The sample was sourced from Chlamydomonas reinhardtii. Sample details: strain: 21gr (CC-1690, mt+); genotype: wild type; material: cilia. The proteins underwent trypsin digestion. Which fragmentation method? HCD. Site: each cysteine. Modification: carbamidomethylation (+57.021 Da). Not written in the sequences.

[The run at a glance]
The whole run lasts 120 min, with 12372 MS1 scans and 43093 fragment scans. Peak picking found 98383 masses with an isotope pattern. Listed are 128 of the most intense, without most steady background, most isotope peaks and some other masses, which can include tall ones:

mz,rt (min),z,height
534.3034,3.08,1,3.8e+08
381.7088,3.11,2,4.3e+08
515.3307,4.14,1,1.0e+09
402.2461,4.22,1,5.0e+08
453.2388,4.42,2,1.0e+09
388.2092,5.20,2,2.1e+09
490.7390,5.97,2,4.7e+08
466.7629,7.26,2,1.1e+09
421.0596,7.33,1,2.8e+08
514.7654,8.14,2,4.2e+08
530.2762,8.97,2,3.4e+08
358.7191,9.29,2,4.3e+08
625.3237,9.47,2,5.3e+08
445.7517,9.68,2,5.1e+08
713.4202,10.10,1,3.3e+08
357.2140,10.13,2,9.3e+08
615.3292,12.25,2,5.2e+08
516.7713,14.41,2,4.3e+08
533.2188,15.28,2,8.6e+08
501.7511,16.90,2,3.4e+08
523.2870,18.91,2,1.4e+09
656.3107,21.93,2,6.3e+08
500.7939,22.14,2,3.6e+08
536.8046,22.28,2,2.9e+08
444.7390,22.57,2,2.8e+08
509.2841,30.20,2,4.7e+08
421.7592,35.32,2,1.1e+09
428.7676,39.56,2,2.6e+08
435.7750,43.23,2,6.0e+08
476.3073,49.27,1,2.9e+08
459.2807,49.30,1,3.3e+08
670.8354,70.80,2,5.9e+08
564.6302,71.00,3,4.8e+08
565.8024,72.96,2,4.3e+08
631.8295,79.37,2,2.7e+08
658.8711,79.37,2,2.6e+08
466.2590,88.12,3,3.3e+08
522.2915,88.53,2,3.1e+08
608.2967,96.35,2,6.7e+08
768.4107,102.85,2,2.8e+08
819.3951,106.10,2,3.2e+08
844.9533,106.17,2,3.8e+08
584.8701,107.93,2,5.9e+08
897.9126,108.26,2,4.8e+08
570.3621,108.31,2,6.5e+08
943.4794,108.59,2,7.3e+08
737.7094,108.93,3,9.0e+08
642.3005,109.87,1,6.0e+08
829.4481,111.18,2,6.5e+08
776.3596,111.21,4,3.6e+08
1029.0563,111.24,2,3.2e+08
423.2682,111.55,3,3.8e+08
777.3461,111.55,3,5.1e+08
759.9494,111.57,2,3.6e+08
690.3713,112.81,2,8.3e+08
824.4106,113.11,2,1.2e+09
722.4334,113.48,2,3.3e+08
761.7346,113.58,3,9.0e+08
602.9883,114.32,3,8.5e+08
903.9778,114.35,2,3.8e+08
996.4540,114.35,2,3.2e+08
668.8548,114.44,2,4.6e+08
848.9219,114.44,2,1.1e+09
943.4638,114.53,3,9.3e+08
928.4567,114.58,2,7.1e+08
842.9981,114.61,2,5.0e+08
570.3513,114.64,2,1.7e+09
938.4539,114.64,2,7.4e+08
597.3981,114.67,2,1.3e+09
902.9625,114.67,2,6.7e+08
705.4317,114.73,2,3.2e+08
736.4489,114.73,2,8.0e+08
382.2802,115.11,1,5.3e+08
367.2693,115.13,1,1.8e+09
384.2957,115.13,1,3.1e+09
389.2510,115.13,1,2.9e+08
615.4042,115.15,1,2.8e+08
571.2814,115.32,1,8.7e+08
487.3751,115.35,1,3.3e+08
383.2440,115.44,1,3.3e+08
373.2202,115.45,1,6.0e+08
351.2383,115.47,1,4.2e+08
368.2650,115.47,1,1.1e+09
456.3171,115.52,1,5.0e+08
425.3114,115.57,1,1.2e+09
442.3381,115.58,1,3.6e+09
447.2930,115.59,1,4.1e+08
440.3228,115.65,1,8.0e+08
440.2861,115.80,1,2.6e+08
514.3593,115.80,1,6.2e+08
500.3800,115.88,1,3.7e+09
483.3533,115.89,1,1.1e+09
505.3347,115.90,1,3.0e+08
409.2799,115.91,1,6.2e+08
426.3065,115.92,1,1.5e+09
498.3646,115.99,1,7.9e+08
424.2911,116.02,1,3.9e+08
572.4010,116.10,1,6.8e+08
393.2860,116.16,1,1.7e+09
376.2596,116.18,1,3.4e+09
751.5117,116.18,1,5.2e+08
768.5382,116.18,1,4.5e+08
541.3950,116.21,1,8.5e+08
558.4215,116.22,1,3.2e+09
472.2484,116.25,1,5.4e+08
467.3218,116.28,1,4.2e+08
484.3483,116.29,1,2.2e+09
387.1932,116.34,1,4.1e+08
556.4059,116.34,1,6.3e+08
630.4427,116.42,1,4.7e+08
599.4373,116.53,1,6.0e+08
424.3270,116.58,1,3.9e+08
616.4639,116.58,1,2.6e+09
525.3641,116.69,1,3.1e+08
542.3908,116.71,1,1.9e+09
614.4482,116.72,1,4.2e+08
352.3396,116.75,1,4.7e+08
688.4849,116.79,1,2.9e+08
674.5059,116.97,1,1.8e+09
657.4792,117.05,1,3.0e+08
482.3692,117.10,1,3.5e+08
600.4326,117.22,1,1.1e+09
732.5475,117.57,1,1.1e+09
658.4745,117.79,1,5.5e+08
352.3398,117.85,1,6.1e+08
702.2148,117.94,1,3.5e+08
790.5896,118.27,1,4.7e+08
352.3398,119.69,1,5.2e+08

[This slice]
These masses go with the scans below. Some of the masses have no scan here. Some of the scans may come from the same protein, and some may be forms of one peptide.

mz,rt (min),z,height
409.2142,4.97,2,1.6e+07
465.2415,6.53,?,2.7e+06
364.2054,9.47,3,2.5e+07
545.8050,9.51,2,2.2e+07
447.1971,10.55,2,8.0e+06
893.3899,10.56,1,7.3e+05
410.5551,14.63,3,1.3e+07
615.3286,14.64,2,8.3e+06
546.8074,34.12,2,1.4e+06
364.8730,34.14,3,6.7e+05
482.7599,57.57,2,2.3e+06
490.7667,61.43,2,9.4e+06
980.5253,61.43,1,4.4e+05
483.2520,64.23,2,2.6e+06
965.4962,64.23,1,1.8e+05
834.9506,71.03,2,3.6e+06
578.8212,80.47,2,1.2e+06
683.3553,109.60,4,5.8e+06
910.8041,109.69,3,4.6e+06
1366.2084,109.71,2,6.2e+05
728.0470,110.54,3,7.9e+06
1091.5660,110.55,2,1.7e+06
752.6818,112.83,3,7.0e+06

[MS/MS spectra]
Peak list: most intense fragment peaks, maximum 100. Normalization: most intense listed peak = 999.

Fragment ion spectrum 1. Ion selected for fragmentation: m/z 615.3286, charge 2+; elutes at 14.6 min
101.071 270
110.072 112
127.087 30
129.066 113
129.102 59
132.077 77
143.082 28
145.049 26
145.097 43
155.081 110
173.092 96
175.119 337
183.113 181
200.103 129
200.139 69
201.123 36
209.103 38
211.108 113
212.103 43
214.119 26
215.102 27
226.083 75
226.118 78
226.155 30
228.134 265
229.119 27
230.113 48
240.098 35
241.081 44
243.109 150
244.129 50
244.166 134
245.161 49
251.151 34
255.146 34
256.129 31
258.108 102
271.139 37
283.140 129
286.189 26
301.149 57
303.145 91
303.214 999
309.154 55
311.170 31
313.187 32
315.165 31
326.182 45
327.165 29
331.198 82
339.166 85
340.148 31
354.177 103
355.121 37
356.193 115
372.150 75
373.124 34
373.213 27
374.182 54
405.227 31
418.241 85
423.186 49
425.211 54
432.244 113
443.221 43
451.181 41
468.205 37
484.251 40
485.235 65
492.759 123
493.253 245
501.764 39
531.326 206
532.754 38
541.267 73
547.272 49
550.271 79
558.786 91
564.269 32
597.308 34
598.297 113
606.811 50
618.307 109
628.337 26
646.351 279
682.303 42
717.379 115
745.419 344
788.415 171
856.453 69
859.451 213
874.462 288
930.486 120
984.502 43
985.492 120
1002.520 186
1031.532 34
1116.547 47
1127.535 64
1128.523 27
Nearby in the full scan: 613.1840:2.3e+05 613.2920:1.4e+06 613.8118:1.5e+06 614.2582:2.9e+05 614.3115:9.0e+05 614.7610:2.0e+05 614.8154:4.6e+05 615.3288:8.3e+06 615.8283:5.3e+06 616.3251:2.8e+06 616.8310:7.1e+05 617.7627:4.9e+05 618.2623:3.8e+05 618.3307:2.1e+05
Shortlist:
  LNQEVDLDKR	99%
Matched peaks:
  101.071 immonium Q
  175.119 y1+
  200.139 a2+
  201.123 internal EV-CO
  211.108 b2-NH3+
  215.102 internal VD
  228.134 b2+
  229.119 internal EV
  230.113 internal QE-CO
  240.098 internal QE-H2O
  243.109 internal NQ
  244.129 internal DK
  258.108 internal QE
  286.189 y2-NH3+
  303.214 y2+
  315.165 y5-NH3++
  339.166 b3-NH3+
  356.193 b3+
  372.150 internal NQE
  373.213 y6++
  418.241 y3+
  468.205 b4-NH3+
  485.235 b4+
  492.759 y8-H2O++
  493.253 y8-NH3++
  501.764 y8++
  531.326 y4+
  550.271 y9-NH3++
  558.786 y9++
  606.811 p-NH3++
  628.337 y5-H2O+
  646.351 y5+
  682.303 b6-NH3+
  745.419 y6+
  856.453 y7-H2O+
  874.462 y7+
  984.502 y8-H2O+
  985.492 y8-NH3+
  1002.520 y8+

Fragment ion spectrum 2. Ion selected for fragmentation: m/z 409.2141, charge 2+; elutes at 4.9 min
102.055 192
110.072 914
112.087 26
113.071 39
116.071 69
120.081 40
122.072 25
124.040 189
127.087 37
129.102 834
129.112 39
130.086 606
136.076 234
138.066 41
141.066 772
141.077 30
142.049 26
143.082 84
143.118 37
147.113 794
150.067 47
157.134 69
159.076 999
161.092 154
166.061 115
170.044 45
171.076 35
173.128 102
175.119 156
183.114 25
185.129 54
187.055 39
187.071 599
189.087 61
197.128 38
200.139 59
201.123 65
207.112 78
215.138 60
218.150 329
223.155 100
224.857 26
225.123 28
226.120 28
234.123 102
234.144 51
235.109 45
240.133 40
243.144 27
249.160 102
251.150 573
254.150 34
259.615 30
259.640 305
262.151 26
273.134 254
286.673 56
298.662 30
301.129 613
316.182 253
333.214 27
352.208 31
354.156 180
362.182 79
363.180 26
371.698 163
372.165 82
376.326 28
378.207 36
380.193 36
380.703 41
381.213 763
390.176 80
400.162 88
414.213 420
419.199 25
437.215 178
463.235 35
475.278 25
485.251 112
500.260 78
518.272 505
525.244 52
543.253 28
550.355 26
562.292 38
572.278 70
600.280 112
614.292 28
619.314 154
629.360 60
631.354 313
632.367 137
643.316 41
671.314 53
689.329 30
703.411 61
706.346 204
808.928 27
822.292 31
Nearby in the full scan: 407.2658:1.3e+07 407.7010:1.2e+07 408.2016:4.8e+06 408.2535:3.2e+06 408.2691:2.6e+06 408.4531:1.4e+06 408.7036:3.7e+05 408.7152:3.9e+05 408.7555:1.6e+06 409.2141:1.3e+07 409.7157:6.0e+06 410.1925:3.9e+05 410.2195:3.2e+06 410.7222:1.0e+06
Shortlist:
  GELHYAK	99%
Matched peaks:
  102.055 immonium E
  110.072 immonium H
  129.102 y1-H2O+
  130.086 y1-NH3+
  136.076 immonium Y
  147.113 y1+
  159.076 a2+
  187.071 b2+
  200.139 y2-H2O+
  201.123 y2-NH3+
  207.112 internal YA-CO
  218.150 y2+
  223.155 internal LH-CO
  235.109 internal YA
  251.150 internal LH
  259.640 y4++
  273.134 internal HY-CO
  301.129 internal HY
  316.182 y5++
  362.182 internal ELH-H2O
  371.698 y6-H2O++
  372.165 internal HYA
  380.193 internal ELH
  380.703 y6++
  381.213 y3+
  414.213 internal LHY
  419.199 b4-H2O+
  437.215 b4+
  485.251 internal LHYA
  500.260 y4-H2O+
  518.272 y4+
  543.253 internal ELHY
  600.280 b5+
  631.354 y5+
  643.316 a6+
  671.314 b6+

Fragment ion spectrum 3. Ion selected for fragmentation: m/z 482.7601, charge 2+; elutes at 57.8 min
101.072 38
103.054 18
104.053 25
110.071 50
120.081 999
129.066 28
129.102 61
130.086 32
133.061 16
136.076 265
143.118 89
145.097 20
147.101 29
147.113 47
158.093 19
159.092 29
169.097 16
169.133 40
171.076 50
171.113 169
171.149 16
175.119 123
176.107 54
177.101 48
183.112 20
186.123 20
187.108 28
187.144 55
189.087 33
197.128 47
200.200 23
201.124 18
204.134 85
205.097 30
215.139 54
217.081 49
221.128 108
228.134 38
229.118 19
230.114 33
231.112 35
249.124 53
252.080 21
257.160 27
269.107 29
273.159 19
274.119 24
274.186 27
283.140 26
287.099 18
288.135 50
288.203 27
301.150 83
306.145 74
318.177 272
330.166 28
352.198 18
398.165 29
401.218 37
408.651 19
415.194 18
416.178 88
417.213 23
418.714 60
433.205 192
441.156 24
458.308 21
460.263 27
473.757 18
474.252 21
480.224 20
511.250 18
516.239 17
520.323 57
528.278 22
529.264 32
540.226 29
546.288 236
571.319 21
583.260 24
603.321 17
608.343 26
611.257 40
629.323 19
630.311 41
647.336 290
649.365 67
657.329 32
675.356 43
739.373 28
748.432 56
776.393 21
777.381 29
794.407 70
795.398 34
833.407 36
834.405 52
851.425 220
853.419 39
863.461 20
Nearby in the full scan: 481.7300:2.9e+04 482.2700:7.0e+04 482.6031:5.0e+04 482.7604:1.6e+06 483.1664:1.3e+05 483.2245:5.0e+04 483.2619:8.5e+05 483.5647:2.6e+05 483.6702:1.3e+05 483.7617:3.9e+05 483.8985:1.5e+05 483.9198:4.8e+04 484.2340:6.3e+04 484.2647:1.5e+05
Shortlist:
  LGFTLDNGK	99%
Matched peaks:
  120.081 immonium F
  129.102 y1-H2O+
  130.086 y1-NH3+
  143.118 a2+
  147.113 y1+
  171.113 b2+
  177.101 internal GF-CO
  186.123 y2-H2O+
  187.108 y2-NH3+
  187.144 internal TL-CO
  197.128 internal TL-H2O
  201.124 internal LD-CO
  204.134 y2+
  205.097 internal GF
  215.139 internal TL
  221.128 internal FT-CO
  229.118 internal LD
  231.112 internal FT-H2O
  249.124 internal FT
  287.099 internal DNG
  288.135 internal GFT-H2O
  301.150 y3-NH3+
  306.145 internal GFT
  318.177 b3+
  330.166 internal TLD
  401.218 b4-H2O+
  415.194 y4-H2O+
  416.178 y4-NH3+
  417.213 y8-H2O++
  433.205 y4+
  473.757 p-H2O++
  528.278 y5-H2O+
  529.264 y5-NH3+
  546.288 y5+
  629.323 b6-H2O+
  630.311 y6-NH3+
  647.336 b6+
  776.393 y7-H2O+
  777.381 y7-NH3+
  794.407 y7+
  833.407 y8-H2O+
  834.405 y8-NH3+
  851.425 y8+

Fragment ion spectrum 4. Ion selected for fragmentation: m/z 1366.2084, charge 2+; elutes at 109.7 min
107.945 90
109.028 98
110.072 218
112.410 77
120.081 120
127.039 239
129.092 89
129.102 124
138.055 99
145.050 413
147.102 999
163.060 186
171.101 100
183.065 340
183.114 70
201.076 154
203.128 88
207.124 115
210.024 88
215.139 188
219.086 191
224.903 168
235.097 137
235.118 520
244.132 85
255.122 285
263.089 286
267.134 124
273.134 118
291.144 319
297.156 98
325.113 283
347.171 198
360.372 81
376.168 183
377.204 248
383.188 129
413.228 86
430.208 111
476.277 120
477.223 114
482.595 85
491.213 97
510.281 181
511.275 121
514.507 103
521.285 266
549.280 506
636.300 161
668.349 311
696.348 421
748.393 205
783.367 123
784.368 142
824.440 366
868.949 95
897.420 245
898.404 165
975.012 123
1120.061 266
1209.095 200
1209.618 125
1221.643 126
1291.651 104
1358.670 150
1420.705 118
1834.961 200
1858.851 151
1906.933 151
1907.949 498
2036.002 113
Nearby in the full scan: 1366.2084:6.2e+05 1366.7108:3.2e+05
Shortlist:
  LSNPHFKPEVAAQ[+0.9840]TTLVNFCVTEK	85%
Matched peaks:
  110.072 immonium H
  120.081 immonium F
  129.102 y1-H2O+
  183.114 b2-H2O+
  297.156 b3-H2O+
  377.204 y3+
  413.228 internal HFK
  476.277 y4+
  510.281 internal PHFK
  521.285 a5+
  549.280 b5+
  636.300 y5+
  668.349 a6+
  696.348 b6+
  783.367 y6+
  824.440 b7+
  897.420 y7+
  975.012 b18++
  1120.061 b20-NH3++
  1209.095 y21++
  1420.705 b13+
  1834.961 b17+
  1907.949 y17+
  2036.002 y18+

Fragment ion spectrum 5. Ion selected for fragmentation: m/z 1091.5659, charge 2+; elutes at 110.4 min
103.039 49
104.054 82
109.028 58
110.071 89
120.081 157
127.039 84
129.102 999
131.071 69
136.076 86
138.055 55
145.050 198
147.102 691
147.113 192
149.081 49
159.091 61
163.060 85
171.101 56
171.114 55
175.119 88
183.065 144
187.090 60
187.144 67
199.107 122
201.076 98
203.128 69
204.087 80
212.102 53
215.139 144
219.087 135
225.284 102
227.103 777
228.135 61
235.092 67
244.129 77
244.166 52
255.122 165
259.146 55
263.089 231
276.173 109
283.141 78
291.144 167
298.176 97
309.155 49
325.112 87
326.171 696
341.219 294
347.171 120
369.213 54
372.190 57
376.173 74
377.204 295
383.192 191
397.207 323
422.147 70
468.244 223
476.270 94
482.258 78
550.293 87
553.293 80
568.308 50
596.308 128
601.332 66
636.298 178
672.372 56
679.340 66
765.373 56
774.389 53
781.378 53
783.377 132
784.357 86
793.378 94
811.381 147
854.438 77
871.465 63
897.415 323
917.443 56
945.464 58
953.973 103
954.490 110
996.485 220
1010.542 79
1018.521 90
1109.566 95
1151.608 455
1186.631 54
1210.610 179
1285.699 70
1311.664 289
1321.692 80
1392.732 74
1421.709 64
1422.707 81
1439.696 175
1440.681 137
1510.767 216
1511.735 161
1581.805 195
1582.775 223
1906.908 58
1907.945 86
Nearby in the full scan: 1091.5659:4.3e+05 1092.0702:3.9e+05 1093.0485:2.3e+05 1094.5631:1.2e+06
Compared with scan 4, this peptide measures about 549.28 Da lighter. The peaks in common include that scan's y3+, y4+, y5+, y6+ and y7+. Moved by the same mass: that scan's b17+ to 1285.699 (b12+ here).
Shortlist:
  FKPEVAAQTTLVNFCVTEK	99%
Matched peaks:
  120.081 immonium F
  129.102 y1-H2O+
  147.113 y1+
  259.146 b2-NH3+
  276.173 b2+
  326.171 internal PEV
  372.190 internal AAQT
  377.204 y3+
  397.207 internal PEVA
  422.147 internal NFC
  468.244 internal PEVAA
  476.270 y4+
  596.308 internal PEVAAQ
  601.332 b5+
  636.298 y5+
  672.372 b6+
  765.373 y6-H2O+
  783.377 y6+
  854.438 b8-NH3+
  871.465 b8+
  897.415 y7+
  945.464 b17-NH3++
  953.973 b17++
  954.490 b9-H2O+
  996.485 y8+
  1018.521 b18++
  1109.566 y9+
  1186.631 b11+
  1210.610 y10+
  1285.699 b12+
  1311.664 y11+
  1421.709 y12-H2O+
  1422.707 y12-NH3+
  1439.696 y12+
  1510.767 y13+
  1581.805 y14+

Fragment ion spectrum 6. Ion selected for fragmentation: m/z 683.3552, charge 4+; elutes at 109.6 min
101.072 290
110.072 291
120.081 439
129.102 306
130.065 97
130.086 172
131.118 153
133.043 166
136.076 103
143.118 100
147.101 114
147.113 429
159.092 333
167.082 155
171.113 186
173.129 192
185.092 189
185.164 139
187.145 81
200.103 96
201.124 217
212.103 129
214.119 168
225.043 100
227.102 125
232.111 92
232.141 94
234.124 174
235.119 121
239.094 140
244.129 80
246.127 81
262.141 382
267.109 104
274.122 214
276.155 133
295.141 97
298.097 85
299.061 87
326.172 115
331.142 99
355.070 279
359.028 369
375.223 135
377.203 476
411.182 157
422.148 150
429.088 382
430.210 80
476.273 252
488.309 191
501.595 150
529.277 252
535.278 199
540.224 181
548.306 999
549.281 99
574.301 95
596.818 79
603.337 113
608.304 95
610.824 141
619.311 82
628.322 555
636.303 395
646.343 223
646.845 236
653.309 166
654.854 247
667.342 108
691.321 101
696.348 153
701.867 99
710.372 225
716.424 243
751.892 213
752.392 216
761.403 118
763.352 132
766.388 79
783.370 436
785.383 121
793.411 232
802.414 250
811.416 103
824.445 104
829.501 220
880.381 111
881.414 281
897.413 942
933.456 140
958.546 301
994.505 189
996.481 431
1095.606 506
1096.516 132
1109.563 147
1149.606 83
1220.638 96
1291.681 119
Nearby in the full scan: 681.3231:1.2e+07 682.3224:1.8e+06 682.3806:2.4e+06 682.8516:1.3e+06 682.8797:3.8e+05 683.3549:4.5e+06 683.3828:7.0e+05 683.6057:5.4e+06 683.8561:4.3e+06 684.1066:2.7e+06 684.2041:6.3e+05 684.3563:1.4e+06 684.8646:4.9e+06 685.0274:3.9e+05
Against scan 4, the neutral mass is about 1.01 Da lighter. Recurring here: that scan's b5+, b6+, b7+, y3+, y4+, y5+, y6+ and y7+.
Shortlist:
  LSNPHFKPEVAAQTTLVNFCVTEK	99%
Matched peaks:
  101.072 immonium Q
  110.072 immonium H
  120.081 immonium F
  129.102 y1-H2O+
  130.086 y1-NH3+
  133.043 immonium C(cam)
  147.113 y1+
  173.129 a2+
  201.124 b2+
  276.155 y2+
  326.172 internal PEV
  377.203 y3+
  422.148 internal NFC
  476.273 y4+
  549.281 b5+
  610.824 b11++
  636.303 y5+
  646.343 b12++
  646.845 b12++ iso1
  696.348 b6+
  701.867 b13-NH3++
  710.372 b13++
  751.892 b14-H2O++
  752.392 b14-H2O++ iso1
  783.370 y6+
  802.414 b15-H2O++
  811.416 b15++
  824.445 b7+
  880.381 y7-NH3+
  897.413 y7+
  996.481 y8+
  1109.563 y9+
  1149.606 b10+
  1220.638 b11+
  1291.681 b12+

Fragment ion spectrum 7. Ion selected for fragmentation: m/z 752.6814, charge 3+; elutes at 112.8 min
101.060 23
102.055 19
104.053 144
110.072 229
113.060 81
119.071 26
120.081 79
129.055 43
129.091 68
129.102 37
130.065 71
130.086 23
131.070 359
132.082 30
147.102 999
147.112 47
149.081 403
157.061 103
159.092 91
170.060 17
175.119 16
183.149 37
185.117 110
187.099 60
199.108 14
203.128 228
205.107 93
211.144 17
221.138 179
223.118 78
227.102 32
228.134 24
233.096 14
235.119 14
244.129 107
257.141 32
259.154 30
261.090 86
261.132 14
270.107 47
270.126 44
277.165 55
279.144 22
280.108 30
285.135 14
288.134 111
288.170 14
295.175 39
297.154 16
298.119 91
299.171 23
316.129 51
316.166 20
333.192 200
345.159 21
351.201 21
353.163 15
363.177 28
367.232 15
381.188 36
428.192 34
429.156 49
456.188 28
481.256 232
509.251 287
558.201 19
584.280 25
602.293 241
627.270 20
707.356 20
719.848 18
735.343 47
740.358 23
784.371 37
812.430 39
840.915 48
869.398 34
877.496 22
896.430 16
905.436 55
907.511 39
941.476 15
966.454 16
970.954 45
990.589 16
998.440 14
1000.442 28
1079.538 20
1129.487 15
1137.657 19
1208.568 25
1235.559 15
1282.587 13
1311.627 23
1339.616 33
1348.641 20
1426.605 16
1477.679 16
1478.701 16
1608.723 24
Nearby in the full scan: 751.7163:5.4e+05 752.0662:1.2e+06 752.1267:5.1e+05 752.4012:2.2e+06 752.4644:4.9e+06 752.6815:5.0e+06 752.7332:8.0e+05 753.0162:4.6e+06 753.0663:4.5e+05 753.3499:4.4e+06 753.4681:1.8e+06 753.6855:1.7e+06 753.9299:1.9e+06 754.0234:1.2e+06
Shortlist:
  EWMELERPEDEPLPGDWK	99%
Matched peaks:
  102.055 a1+
  104.053 immonium M
  129.102 y1-H2O+
  130.086 y1-NH3+
  147.112 y1+
  159.092 immonium W
  270.107 internal PGD
  288.134 a2+
  298.119 b2-H2O+
  316.129 b2+
  316.166 y2-NH3+
  333.192 y2+
  429.156 b3-H2O+
  456.188 internal PGDW
  558.201 b4-H2O+
  584.280 y5-H2O+
  602.293 y5+
  719.848 y12++
  784.371 y13++
  812.430 y7+
  840.915 y14++
  896.430 y15-H2O++
  905.436 y15++
  941.476 y8+
  970.954 y16++
  1282.587 y11+
  1426.605 b11-H2O+

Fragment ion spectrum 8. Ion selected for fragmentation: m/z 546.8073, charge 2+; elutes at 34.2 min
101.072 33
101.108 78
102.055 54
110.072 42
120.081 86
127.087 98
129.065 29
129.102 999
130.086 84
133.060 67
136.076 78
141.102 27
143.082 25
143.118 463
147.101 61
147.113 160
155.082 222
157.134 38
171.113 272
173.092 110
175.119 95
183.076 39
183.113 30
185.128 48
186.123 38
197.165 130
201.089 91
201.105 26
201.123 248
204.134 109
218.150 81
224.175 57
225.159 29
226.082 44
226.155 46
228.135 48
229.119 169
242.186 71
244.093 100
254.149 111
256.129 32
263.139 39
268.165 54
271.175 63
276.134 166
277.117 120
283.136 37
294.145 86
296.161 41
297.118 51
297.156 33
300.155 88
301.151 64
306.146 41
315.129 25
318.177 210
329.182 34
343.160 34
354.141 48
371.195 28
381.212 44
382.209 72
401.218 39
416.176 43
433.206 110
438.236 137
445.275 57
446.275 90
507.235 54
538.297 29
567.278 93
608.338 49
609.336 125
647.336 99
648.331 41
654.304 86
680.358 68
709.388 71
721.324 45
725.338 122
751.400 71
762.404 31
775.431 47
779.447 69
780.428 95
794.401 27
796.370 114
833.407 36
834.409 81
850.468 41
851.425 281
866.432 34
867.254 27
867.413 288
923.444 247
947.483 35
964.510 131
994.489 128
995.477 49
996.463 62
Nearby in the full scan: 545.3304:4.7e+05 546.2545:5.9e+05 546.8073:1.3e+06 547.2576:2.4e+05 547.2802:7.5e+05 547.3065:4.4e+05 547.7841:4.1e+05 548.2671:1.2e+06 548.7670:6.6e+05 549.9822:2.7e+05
Compared with scan 3, the neutral mass is about 128.09 Da heavier. The peaks in common include that scan's y1+, y2+, y4+, y7+ and y8+. Moved by the same mass: that scan's b3+ to 446.275 (b4+ here), b6+ to 775.431 (b7+ here).
Shortlist:
  KLGFTLDNGK	99%
Matched peaks:
  101.108 a1+
  120.081 immonium F
  129.102 y1-H2O+
  130.086 y1-NH3+
  147.113 y1+
  186.123 y2-H2O+
  204.134 y2+
  224.175 b2-H2O+
  225.159 b2-NH3+
  242.186 b2+
  301.151 y3-NH3+
  306.146 internal GFT
  318.177 y3+
  416.176 y4-NH3+
  433.206 y4+
  446.275 b4+
  538.297 p-NH3++
  647.336 y6+
  775.431 b7+
  794.401 y7+
  833.407 y8-H2O+
  851.425 y8+
  947.483 y9-NH3+
  964.510 y9+
Probable second peptide in the scan: VAGDALEGYAK, 2+, precursor 547.28. Ions: b2+ 171.113, y2+ 218.150, b3+ 228.135, b4+ 343.160, y3+ 381.212, y4+ 438.236, y5+ 567.278, y6+ 680.358, y7+ 751.400, y9+ 923.444, y10+ 994.489

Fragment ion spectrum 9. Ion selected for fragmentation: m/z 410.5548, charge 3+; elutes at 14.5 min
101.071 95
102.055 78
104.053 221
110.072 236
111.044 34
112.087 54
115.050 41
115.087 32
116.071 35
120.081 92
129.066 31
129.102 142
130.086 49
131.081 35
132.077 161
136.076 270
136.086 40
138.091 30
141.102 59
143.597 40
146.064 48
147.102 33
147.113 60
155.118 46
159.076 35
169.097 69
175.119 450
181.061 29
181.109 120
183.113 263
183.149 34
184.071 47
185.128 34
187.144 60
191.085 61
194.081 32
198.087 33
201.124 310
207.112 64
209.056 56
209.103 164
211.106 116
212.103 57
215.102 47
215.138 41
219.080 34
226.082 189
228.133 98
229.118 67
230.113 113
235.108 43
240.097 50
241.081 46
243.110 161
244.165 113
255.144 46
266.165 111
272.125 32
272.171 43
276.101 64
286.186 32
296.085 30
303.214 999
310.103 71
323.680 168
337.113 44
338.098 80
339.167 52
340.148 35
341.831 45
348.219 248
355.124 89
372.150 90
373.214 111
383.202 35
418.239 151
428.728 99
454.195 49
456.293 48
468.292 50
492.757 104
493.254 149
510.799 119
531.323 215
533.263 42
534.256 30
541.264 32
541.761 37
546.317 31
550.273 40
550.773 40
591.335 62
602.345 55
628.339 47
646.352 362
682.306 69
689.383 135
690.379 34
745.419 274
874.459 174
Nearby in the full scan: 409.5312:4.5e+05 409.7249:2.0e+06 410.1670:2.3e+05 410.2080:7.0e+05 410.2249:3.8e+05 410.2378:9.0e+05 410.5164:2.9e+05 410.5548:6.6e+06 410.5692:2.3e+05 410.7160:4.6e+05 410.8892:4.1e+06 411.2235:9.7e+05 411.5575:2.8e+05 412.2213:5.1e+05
Same neutral mass as scan 1, in a different charge state and at about the same time. Recurring here: scan 1's y1+, y2+, y3+, y4+, y5+, y6+, y6++ and y7+.
Shortlist:
  LNQEVDLDKR	99%
Matched peaks:
  101.071 immonium Q
  102.055 immonium E
  112.087 immonium R-NH3
  143.597 y2-NH3++
  175.119 y1+
  211.106 b2-NH3+
  228.133 b2+
  266.165 y4++
  286.186 y2-NH3+
  303.214 y2+
  323.680 y5++
  339.167 b3-NH3+
  372.150 internal NQE
  373.214 y6++
  418.239 y3+
  428.728 y7-H2O++
  492.757 y8-H2O++
  493.254 y8-NH3++
  531.323 y4+
  550.273 y9-NH3++
  550.773 y9-NH3++ iso1
  628.339 y5-H2O+
  646.352 y5+
  682.306 b6-NH3+
  745.419 y6+
  874.459 y7+

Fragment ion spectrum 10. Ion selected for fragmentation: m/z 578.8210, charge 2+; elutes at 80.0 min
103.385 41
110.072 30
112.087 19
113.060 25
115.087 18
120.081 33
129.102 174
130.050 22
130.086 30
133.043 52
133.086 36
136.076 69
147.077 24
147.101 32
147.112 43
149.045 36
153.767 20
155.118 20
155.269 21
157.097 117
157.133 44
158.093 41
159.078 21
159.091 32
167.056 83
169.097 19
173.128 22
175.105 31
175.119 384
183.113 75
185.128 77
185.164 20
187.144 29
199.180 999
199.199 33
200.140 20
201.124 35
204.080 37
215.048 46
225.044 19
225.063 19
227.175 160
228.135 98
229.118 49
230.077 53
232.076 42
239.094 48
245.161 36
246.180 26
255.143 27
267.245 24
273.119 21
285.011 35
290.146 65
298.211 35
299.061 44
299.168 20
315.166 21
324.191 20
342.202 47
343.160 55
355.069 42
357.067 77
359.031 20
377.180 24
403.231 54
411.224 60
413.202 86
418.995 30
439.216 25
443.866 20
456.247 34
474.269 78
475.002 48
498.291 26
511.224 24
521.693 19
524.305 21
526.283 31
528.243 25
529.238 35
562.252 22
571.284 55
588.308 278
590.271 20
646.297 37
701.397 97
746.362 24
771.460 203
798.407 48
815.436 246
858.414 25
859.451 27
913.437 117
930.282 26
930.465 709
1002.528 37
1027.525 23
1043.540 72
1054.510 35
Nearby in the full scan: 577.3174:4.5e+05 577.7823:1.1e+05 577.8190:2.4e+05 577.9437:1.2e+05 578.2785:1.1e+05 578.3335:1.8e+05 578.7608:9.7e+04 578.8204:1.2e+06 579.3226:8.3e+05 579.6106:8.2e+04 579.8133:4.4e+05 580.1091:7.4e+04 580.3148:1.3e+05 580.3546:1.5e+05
Shortlist:
  LIDNLNALDR	99%
Matched peaks:
  112.087 immonium R-NH3
  157.133 internal AL-CO
  158.093 y1-NH3+
  175.119 y1+
  185.128 internal AL
  199.180 a2+
  200.140 internal NL-CO
  201.124 internal ID-CO
  227.175 b2+
  228.135 internal NL
  229.118 internal ID
  230.077 internal DN
  273.119 y2-NH3+
  290.146 y2+
  324.191 b3-H2O+
  342.202 b3+
  343.160 internal IDN
  403.231 y3+
  439.216 b4-NH3+
  456.247 b4+
  474.269 y4+
  571.284 y5-NH3+
  588.308 y5+
  701.397 y6+
  798.407 y7-NH3+
  815.436 y7+
  913.437 y8-NH3+
  930.465 y8+
  1043.540 y9+

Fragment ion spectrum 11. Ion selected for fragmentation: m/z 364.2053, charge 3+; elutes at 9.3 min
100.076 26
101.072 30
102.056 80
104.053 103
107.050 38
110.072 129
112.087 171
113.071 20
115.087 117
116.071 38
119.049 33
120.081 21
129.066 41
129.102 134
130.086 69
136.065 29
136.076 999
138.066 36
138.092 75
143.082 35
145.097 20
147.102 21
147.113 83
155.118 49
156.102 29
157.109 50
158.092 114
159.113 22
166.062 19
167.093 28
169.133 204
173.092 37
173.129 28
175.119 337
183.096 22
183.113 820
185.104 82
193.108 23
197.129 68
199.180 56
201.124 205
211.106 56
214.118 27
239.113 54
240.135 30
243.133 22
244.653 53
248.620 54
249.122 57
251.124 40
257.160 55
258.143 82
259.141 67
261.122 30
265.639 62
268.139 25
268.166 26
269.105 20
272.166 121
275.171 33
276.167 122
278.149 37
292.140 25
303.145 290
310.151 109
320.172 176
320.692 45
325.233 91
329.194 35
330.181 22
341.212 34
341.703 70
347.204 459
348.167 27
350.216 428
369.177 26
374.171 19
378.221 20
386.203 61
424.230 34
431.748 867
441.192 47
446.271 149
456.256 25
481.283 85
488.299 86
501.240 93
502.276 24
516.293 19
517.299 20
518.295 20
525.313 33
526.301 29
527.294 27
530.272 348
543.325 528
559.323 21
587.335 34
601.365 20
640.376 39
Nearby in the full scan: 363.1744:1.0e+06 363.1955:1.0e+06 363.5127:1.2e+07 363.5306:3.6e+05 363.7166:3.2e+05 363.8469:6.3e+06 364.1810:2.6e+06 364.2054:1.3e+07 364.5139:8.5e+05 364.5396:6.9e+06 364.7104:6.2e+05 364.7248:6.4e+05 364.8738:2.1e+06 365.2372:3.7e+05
Shortlist:
  EVYRPVATR	99%
Matched peaks:
  102.056 a1+
  112.087 immonium R-NH3
  136.076 immonium Y
  145.097 internal AT-CO
  157.109 y1-H2O+
  158.092 y1-NH3+
  169.133 internal PV-CO
  173.092 internal AT
  175.119 y1+
  197.129 internal PV
  201.124 a2+
  211.106 b2-H2O+
  259.141 y2-NH3+
  265.639 b4-H2O++
  268.166 internal PVA
  272.166 y5++
  276.167 y2+
  320.172 internal YR
  329.194 y3-H2O+
  330.181 y3-NH3+
  341.212 y6-H2O++
  341.703 y6-NH3++
  347.204 y3+
  350.216 y6++
  374.171 b3-H2O+
  431.748 y7++
  446.271 y4+
  481.283 y8++
  516.293 internal VYRP
  525.313 y5-H2O+
  526.301 y5-NH3+
  530.272 b4-H2O+
  543.325 y5+

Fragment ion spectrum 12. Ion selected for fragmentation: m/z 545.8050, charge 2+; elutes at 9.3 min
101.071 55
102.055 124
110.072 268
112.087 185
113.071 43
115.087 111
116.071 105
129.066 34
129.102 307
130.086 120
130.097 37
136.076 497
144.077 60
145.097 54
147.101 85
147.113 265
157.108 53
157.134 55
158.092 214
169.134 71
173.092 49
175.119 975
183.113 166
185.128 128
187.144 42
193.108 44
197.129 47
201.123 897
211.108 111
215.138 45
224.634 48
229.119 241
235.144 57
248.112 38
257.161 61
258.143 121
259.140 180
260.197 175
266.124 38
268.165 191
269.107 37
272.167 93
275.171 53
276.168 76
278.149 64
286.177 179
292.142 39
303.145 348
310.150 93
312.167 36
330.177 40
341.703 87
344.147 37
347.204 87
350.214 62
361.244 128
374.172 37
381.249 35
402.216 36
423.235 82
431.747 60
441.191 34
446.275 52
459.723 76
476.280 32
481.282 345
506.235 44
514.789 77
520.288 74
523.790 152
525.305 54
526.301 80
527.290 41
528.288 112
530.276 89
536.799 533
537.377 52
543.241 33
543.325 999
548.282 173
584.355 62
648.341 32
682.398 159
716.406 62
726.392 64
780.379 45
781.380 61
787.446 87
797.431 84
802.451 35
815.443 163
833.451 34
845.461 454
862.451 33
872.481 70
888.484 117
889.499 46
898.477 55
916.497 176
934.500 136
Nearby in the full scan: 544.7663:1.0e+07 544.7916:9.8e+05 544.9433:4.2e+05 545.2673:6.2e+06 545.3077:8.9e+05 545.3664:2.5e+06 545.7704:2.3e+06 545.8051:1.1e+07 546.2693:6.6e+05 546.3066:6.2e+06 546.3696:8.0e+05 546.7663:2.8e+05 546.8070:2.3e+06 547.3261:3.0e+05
The same neutral mass as scan 11, at another charge and at about the same time. Shared peaks include scan 11's y2+, y3+, y4+, y5+, y5++, y6++, y7++ and y8++.
Shortlist:
  EVYRPVATR	99%
Matched peaks:
  102.055 a1+
  112.087 immonium R-NH3
  136.076 immonium Y
  145.097 internal AT-CO
  157.108 y1-H2O+
  158.092 y1-NH3+
  169.134 internal PV-CO
  173.092 internal AT
  175.119 y1+
  197.129 internal PV
  201.123 a2+
  211.108 b2-H2O+
  229.119 b2+
  259.140 y2-NH3+
  268.165 internal PVA
  272.167 y5++
  276.168 y2+
  330.177 y3-NH3+
  341.703 y6-NH3++
  347.204 y3+
  350.214 y6++
  374.172 b3-H2O+
  423.235 y7-NH3++
  431.747 y7++
  446.275 y4+
  481.282 y8++
  520.288 a4+
  526.301 y5-NH3+
  530.276 b4-H2O+
  536.799 p-H2O++
  543.325 y5+
  548.282 b4+
  682.398 y6-NH3+
  726.392 b6-H2O+
  787.446 a7+
  797.431 b7-H2O+
  815.443 b7+
  845.461 y7-NH3+
  898.477 b8-H2O+
  916.497 b8+

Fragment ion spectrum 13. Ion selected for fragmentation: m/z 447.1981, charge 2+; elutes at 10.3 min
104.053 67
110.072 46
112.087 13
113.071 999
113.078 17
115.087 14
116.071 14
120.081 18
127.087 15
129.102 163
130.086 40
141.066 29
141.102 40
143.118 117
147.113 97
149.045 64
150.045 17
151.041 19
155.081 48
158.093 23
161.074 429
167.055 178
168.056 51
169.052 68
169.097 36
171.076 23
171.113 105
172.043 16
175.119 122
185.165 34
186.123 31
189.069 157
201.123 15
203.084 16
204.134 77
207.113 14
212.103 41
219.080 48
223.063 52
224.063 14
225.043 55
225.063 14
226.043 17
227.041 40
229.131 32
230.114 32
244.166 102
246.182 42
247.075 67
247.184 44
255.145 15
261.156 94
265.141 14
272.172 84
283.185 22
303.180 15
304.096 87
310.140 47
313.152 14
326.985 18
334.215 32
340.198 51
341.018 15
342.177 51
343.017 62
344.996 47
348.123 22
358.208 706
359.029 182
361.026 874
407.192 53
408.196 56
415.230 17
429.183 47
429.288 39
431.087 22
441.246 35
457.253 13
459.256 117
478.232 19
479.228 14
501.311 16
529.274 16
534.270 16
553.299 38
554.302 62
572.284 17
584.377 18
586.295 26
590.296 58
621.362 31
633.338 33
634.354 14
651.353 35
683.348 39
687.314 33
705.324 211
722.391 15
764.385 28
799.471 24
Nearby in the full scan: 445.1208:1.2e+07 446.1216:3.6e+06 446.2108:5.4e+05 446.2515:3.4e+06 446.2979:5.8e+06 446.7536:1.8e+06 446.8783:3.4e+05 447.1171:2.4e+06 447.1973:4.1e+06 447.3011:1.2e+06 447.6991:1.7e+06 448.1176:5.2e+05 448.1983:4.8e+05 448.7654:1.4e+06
Shortlist:
  GMDMTPGGK	99%
Matched peaks:
  104.053 immonium M
  129.102 y1-H2O+
  130.086 y1-NH3+
  147.113 y1+
  161.074 a2+
  186.123 y2-H2O+
  189.069 b2+
  204.134 y2+
  212.103 internal PGG
  261.156 y3+
  304.096 b3+
  313.152 internal TPGG
  340.198 y4-H2O+
  348.123 internal DMT
  358.208 y4+
  441.246 y5-H2O+
  459.256 y5+
  572.284 y6-H2O+
  590.296 y6+
  687.314 y7-H2O+
  705.324 y7+

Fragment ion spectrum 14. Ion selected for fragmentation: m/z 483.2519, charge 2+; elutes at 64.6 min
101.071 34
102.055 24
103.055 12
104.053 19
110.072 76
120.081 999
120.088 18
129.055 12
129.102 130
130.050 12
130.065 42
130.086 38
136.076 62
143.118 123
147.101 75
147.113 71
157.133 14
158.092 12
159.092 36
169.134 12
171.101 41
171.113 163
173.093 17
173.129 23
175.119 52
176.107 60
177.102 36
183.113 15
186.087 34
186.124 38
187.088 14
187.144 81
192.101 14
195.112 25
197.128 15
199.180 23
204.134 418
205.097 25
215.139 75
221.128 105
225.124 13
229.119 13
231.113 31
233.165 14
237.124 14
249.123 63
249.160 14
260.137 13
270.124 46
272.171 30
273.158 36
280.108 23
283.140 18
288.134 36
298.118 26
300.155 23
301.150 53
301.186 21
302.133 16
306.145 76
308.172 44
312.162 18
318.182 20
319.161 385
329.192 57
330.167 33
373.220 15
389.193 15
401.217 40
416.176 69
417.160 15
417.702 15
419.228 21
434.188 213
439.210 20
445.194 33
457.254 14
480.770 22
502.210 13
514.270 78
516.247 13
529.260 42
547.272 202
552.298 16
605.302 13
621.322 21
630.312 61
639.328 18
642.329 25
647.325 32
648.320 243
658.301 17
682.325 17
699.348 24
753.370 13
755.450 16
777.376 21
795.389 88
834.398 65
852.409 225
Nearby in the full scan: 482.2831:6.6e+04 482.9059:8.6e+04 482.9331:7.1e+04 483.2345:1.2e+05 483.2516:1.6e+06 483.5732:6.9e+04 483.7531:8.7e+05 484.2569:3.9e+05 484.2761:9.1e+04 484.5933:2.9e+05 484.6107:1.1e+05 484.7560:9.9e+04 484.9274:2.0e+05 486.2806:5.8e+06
Against scan 3, the neutral mass is about 0.98 Da heavier. Recurring here: scan 3's b2+, b3+, y1+ and y2+. Shifted by that mass: that scan's y4+ to 434.188, y5+ to 547.272, y7+ to 795.389, y8+ to 852.409.
Shortlist:
  LGFTLDN[+0.9840]GK	99%
Matched peaks:
  120.081 immonium F
  129.102 y1-H2O+
  130.086 y1-NH3+
  143.118 a2+
  147.113 y1+
  171.113 b2+
  177.102 internal GF-CO
  186.124 y2-H2O+
  187.144 internal TL-CO
  197.128 internal TL-H2O
  204.134 y2+
  205.097 internal GF
  215.139 internal TL
  221.128 internal FT-CO
  229.119 internal LD
  231.113 internal FT-H2O
  249.123 internal FT
  288.134 internal GFT-H2O
  301.150 y3-H2O+
  302.133 y3-NH3+
  306.145 internal GFT
  318.182 b3+
  319.161 y3+
  330.167 internal TLD
  389.193 y7-H2O++
  401.217 b4-H2O+
  416.176 y4-H2O+
  417.160 y4-NH3+
  417.702 y8-H2O++
  419.228 b4+
  434.188 y4+
  445.194 internal TLDN[+0.9840]
  529.260 y5-H2O+
  547.272 y5+
  630.312 y6-H2O+
  648.320 y6+
  777.376 y7-H2O+
  795.389 y7+
  834.398 y8-H2O+
  852.409 y8+

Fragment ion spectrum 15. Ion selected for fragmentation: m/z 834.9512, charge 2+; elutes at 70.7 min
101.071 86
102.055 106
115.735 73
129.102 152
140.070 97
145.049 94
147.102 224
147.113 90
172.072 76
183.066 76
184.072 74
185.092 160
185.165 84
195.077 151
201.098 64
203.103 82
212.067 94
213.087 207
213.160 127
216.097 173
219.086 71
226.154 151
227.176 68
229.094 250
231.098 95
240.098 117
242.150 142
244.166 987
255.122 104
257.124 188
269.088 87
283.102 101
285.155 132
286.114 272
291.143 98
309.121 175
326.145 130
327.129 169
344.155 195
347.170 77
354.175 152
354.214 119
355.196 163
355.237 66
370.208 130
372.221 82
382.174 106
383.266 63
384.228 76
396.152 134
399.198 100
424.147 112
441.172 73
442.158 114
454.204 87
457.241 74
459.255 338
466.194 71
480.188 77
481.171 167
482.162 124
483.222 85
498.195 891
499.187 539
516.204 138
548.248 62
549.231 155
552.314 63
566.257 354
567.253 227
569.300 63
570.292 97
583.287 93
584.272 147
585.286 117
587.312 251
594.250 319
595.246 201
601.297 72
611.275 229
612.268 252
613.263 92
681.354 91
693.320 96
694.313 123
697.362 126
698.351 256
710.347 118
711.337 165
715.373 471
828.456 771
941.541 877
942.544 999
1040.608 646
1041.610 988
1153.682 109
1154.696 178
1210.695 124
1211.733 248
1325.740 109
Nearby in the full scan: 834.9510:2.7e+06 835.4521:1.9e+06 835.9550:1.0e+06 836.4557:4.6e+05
Shortlist:
  ETNNGLVIIQQSQPK	99%
Matched peaks:
  101.071 immonium Q
  102.055 a1+
  129.102 y1-H2O+
  147.113 y1+
  172.072 internal NG
  185.165 internal LV-CO
  201.098 internal NN-CO
  203.103 a2+
  213.087 b2-H2O+
  213.160 internal LV
  216.097 internal TN
  226.154 y2-H2O+
  227.176 internal II
  229.094 internal NN
  231.098 b2+
  242.150 internal IQ
  244.166 y2+
  257.124 internal QQ
  285.155 internal NGL
  286.114 internal NNG
  326.145 internal QQS-H2O
  327.129 b3-H2O+
  344.155 internal QQS
  354.214 y3-H2O+
  355.196 y3-NH3+
  370.208 internal IQQ
  372.221 y3+
  383.266 internal GLVI
  399.198 internal NNGL
  441.172 b4-H2O+
  442.158 b4-NH3+
  457.241 internal IQQS
  459.255 y4+
  498.195 b5-H2O+
  516.204 b5+
  569.300 y5-H2O+
  570.292 y5-NH3+
  587.312 y5+
  611.275 b6-H2O+
  612.268 b6-NH3+
  697.362 y6-H2O+
  698.351 y6-NH3+
  710.347 b7-H2O+
  711.337 b7-NH3+
  715.373 y6+
  828.456 y7+
  941.541 y8+
  942.544 y8+ iso1
  1040.608 y9+
  1153.682 y10+

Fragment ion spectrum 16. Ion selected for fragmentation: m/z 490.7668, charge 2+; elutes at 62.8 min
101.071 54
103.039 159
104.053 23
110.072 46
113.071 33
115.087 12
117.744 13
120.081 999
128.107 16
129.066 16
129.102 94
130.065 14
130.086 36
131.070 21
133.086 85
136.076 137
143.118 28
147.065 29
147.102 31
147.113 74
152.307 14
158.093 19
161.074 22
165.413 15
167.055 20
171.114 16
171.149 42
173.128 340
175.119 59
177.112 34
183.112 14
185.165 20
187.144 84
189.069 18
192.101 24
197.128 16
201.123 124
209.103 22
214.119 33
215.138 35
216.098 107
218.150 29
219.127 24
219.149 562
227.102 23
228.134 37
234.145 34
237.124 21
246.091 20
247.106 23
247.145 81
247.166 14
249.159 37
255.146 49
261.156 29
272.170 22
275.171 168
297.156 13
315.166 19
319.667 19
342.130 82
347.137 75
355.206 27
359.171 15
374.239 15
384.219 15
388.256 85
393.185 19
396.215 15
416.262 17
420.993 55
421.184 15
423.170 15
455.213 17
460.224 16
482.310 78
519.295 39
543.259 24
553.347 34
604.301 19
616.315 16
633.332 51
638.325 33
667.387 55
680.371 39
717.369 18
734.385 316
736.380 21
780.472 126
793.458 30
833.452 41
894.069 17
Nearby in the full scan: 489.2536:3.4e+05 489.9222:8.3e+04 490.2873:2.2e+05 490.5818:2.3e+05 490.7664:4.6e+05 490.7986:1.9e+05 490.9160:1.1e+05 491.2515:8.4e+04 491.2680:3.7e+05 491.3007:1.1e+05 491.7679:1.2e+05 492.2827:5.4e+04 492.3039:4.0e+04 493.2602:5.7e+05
Shortlist:
  FVTNMLGAK	99%
Matched peaks:
  101.071 internal GA-CO
  104.053 immonium M
  120.081 immonium F
  129.066 internal GA
  129.102 y1-H2O+
  130.086 y1-NH3+
  143.118 internal LG-CO
  147.113 y1+
  171.114 internal LG
  201.123 y2-NH3+
  216.098 internal TN
  218.150 y2+
  219.149 a2+
  246.091 internal NM
  247.145 b2+
  275.171 y3+
  297.156 internal VTN-H2O
  315.166 internal VTN
  347.137 internal TNM
  359.171 internal NML
  388.256 y4+
  460.224 internal TNML
  519.295 y5+
  616.315 y6-NH3+
  633.332 y6+
  734.385 y7+
  833.452 y8+

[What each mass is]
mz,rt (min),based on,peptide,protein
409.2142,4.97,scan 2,GELHYAK,ODA4
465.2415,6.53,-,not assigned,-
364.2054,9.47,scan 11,EVYRPVATR,ODA4
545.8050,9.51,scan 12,EVYRPVATR,ODA4
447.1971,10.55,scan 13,GMDMTPGGK,ODA4
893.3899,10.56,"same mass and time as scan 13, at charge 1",GMDMTPGGK,ODA4
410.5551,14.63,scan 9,LNQEVDLDKR,ODA4
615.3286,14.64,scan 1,LNQEVDLDKR,ODA4
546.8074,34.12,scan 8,KLGFTLDNGK,ODA4
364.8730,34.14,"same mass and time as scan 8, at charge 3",KLGFTLDNGK,ODA4
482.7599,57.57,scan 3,LGFTLDNGK,ODA4
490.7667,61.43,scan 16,FVTNMLGAK,ODA4
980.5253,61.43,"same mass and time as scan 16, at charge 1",FVTNMLGAK,ODA4
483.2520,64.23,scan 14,LGFTLDN[+0.9840]GK,ODA4
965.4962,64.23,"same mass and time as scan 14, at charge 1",LGFTLDN[+0.9840]GK,ODA4
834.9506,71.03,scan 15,ETNNGLVIIQQSQPK,ODA4
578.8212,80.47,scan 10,LIDNLNALDR,ODA4
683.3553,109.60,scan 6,LSNPHFKPEVAAQTTLVNFCVTEK,ODA4
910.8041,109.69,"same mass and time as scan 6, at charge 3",LSNPHFKPEVAAQTTLVNFCVTEK,ODA4
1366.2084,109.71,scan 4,LSNPHFKPEVAAQ[+0.9840]TTLVNFCVTEK,ODA4
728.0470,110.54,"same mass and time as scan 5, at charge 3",FKPEVAAQTTLVNFCVTEK,ODA4
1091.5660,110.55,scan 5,FKPEVAAQTTLVNFCVTEK,ODA4
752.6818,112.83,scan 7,EWMELERPEDEPLPGDWK,ODA4

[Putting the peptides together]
- Scans 1, 2, 3, 4, 5, 6, 7, 8, 9, 10, 11, 12, 13, 14, 15 and 16: 12 peptides of Dynein beta chain, flagellar outer arm (ODA4, Q39565). These scans cover residues 3532-3546, 3612-3635, 3728-3736, 3743-3752, 3768-3776, 3787-3796, 3837-3843, 3897-3914, 3940-3948 and 3990-3999 of its 4568 residues.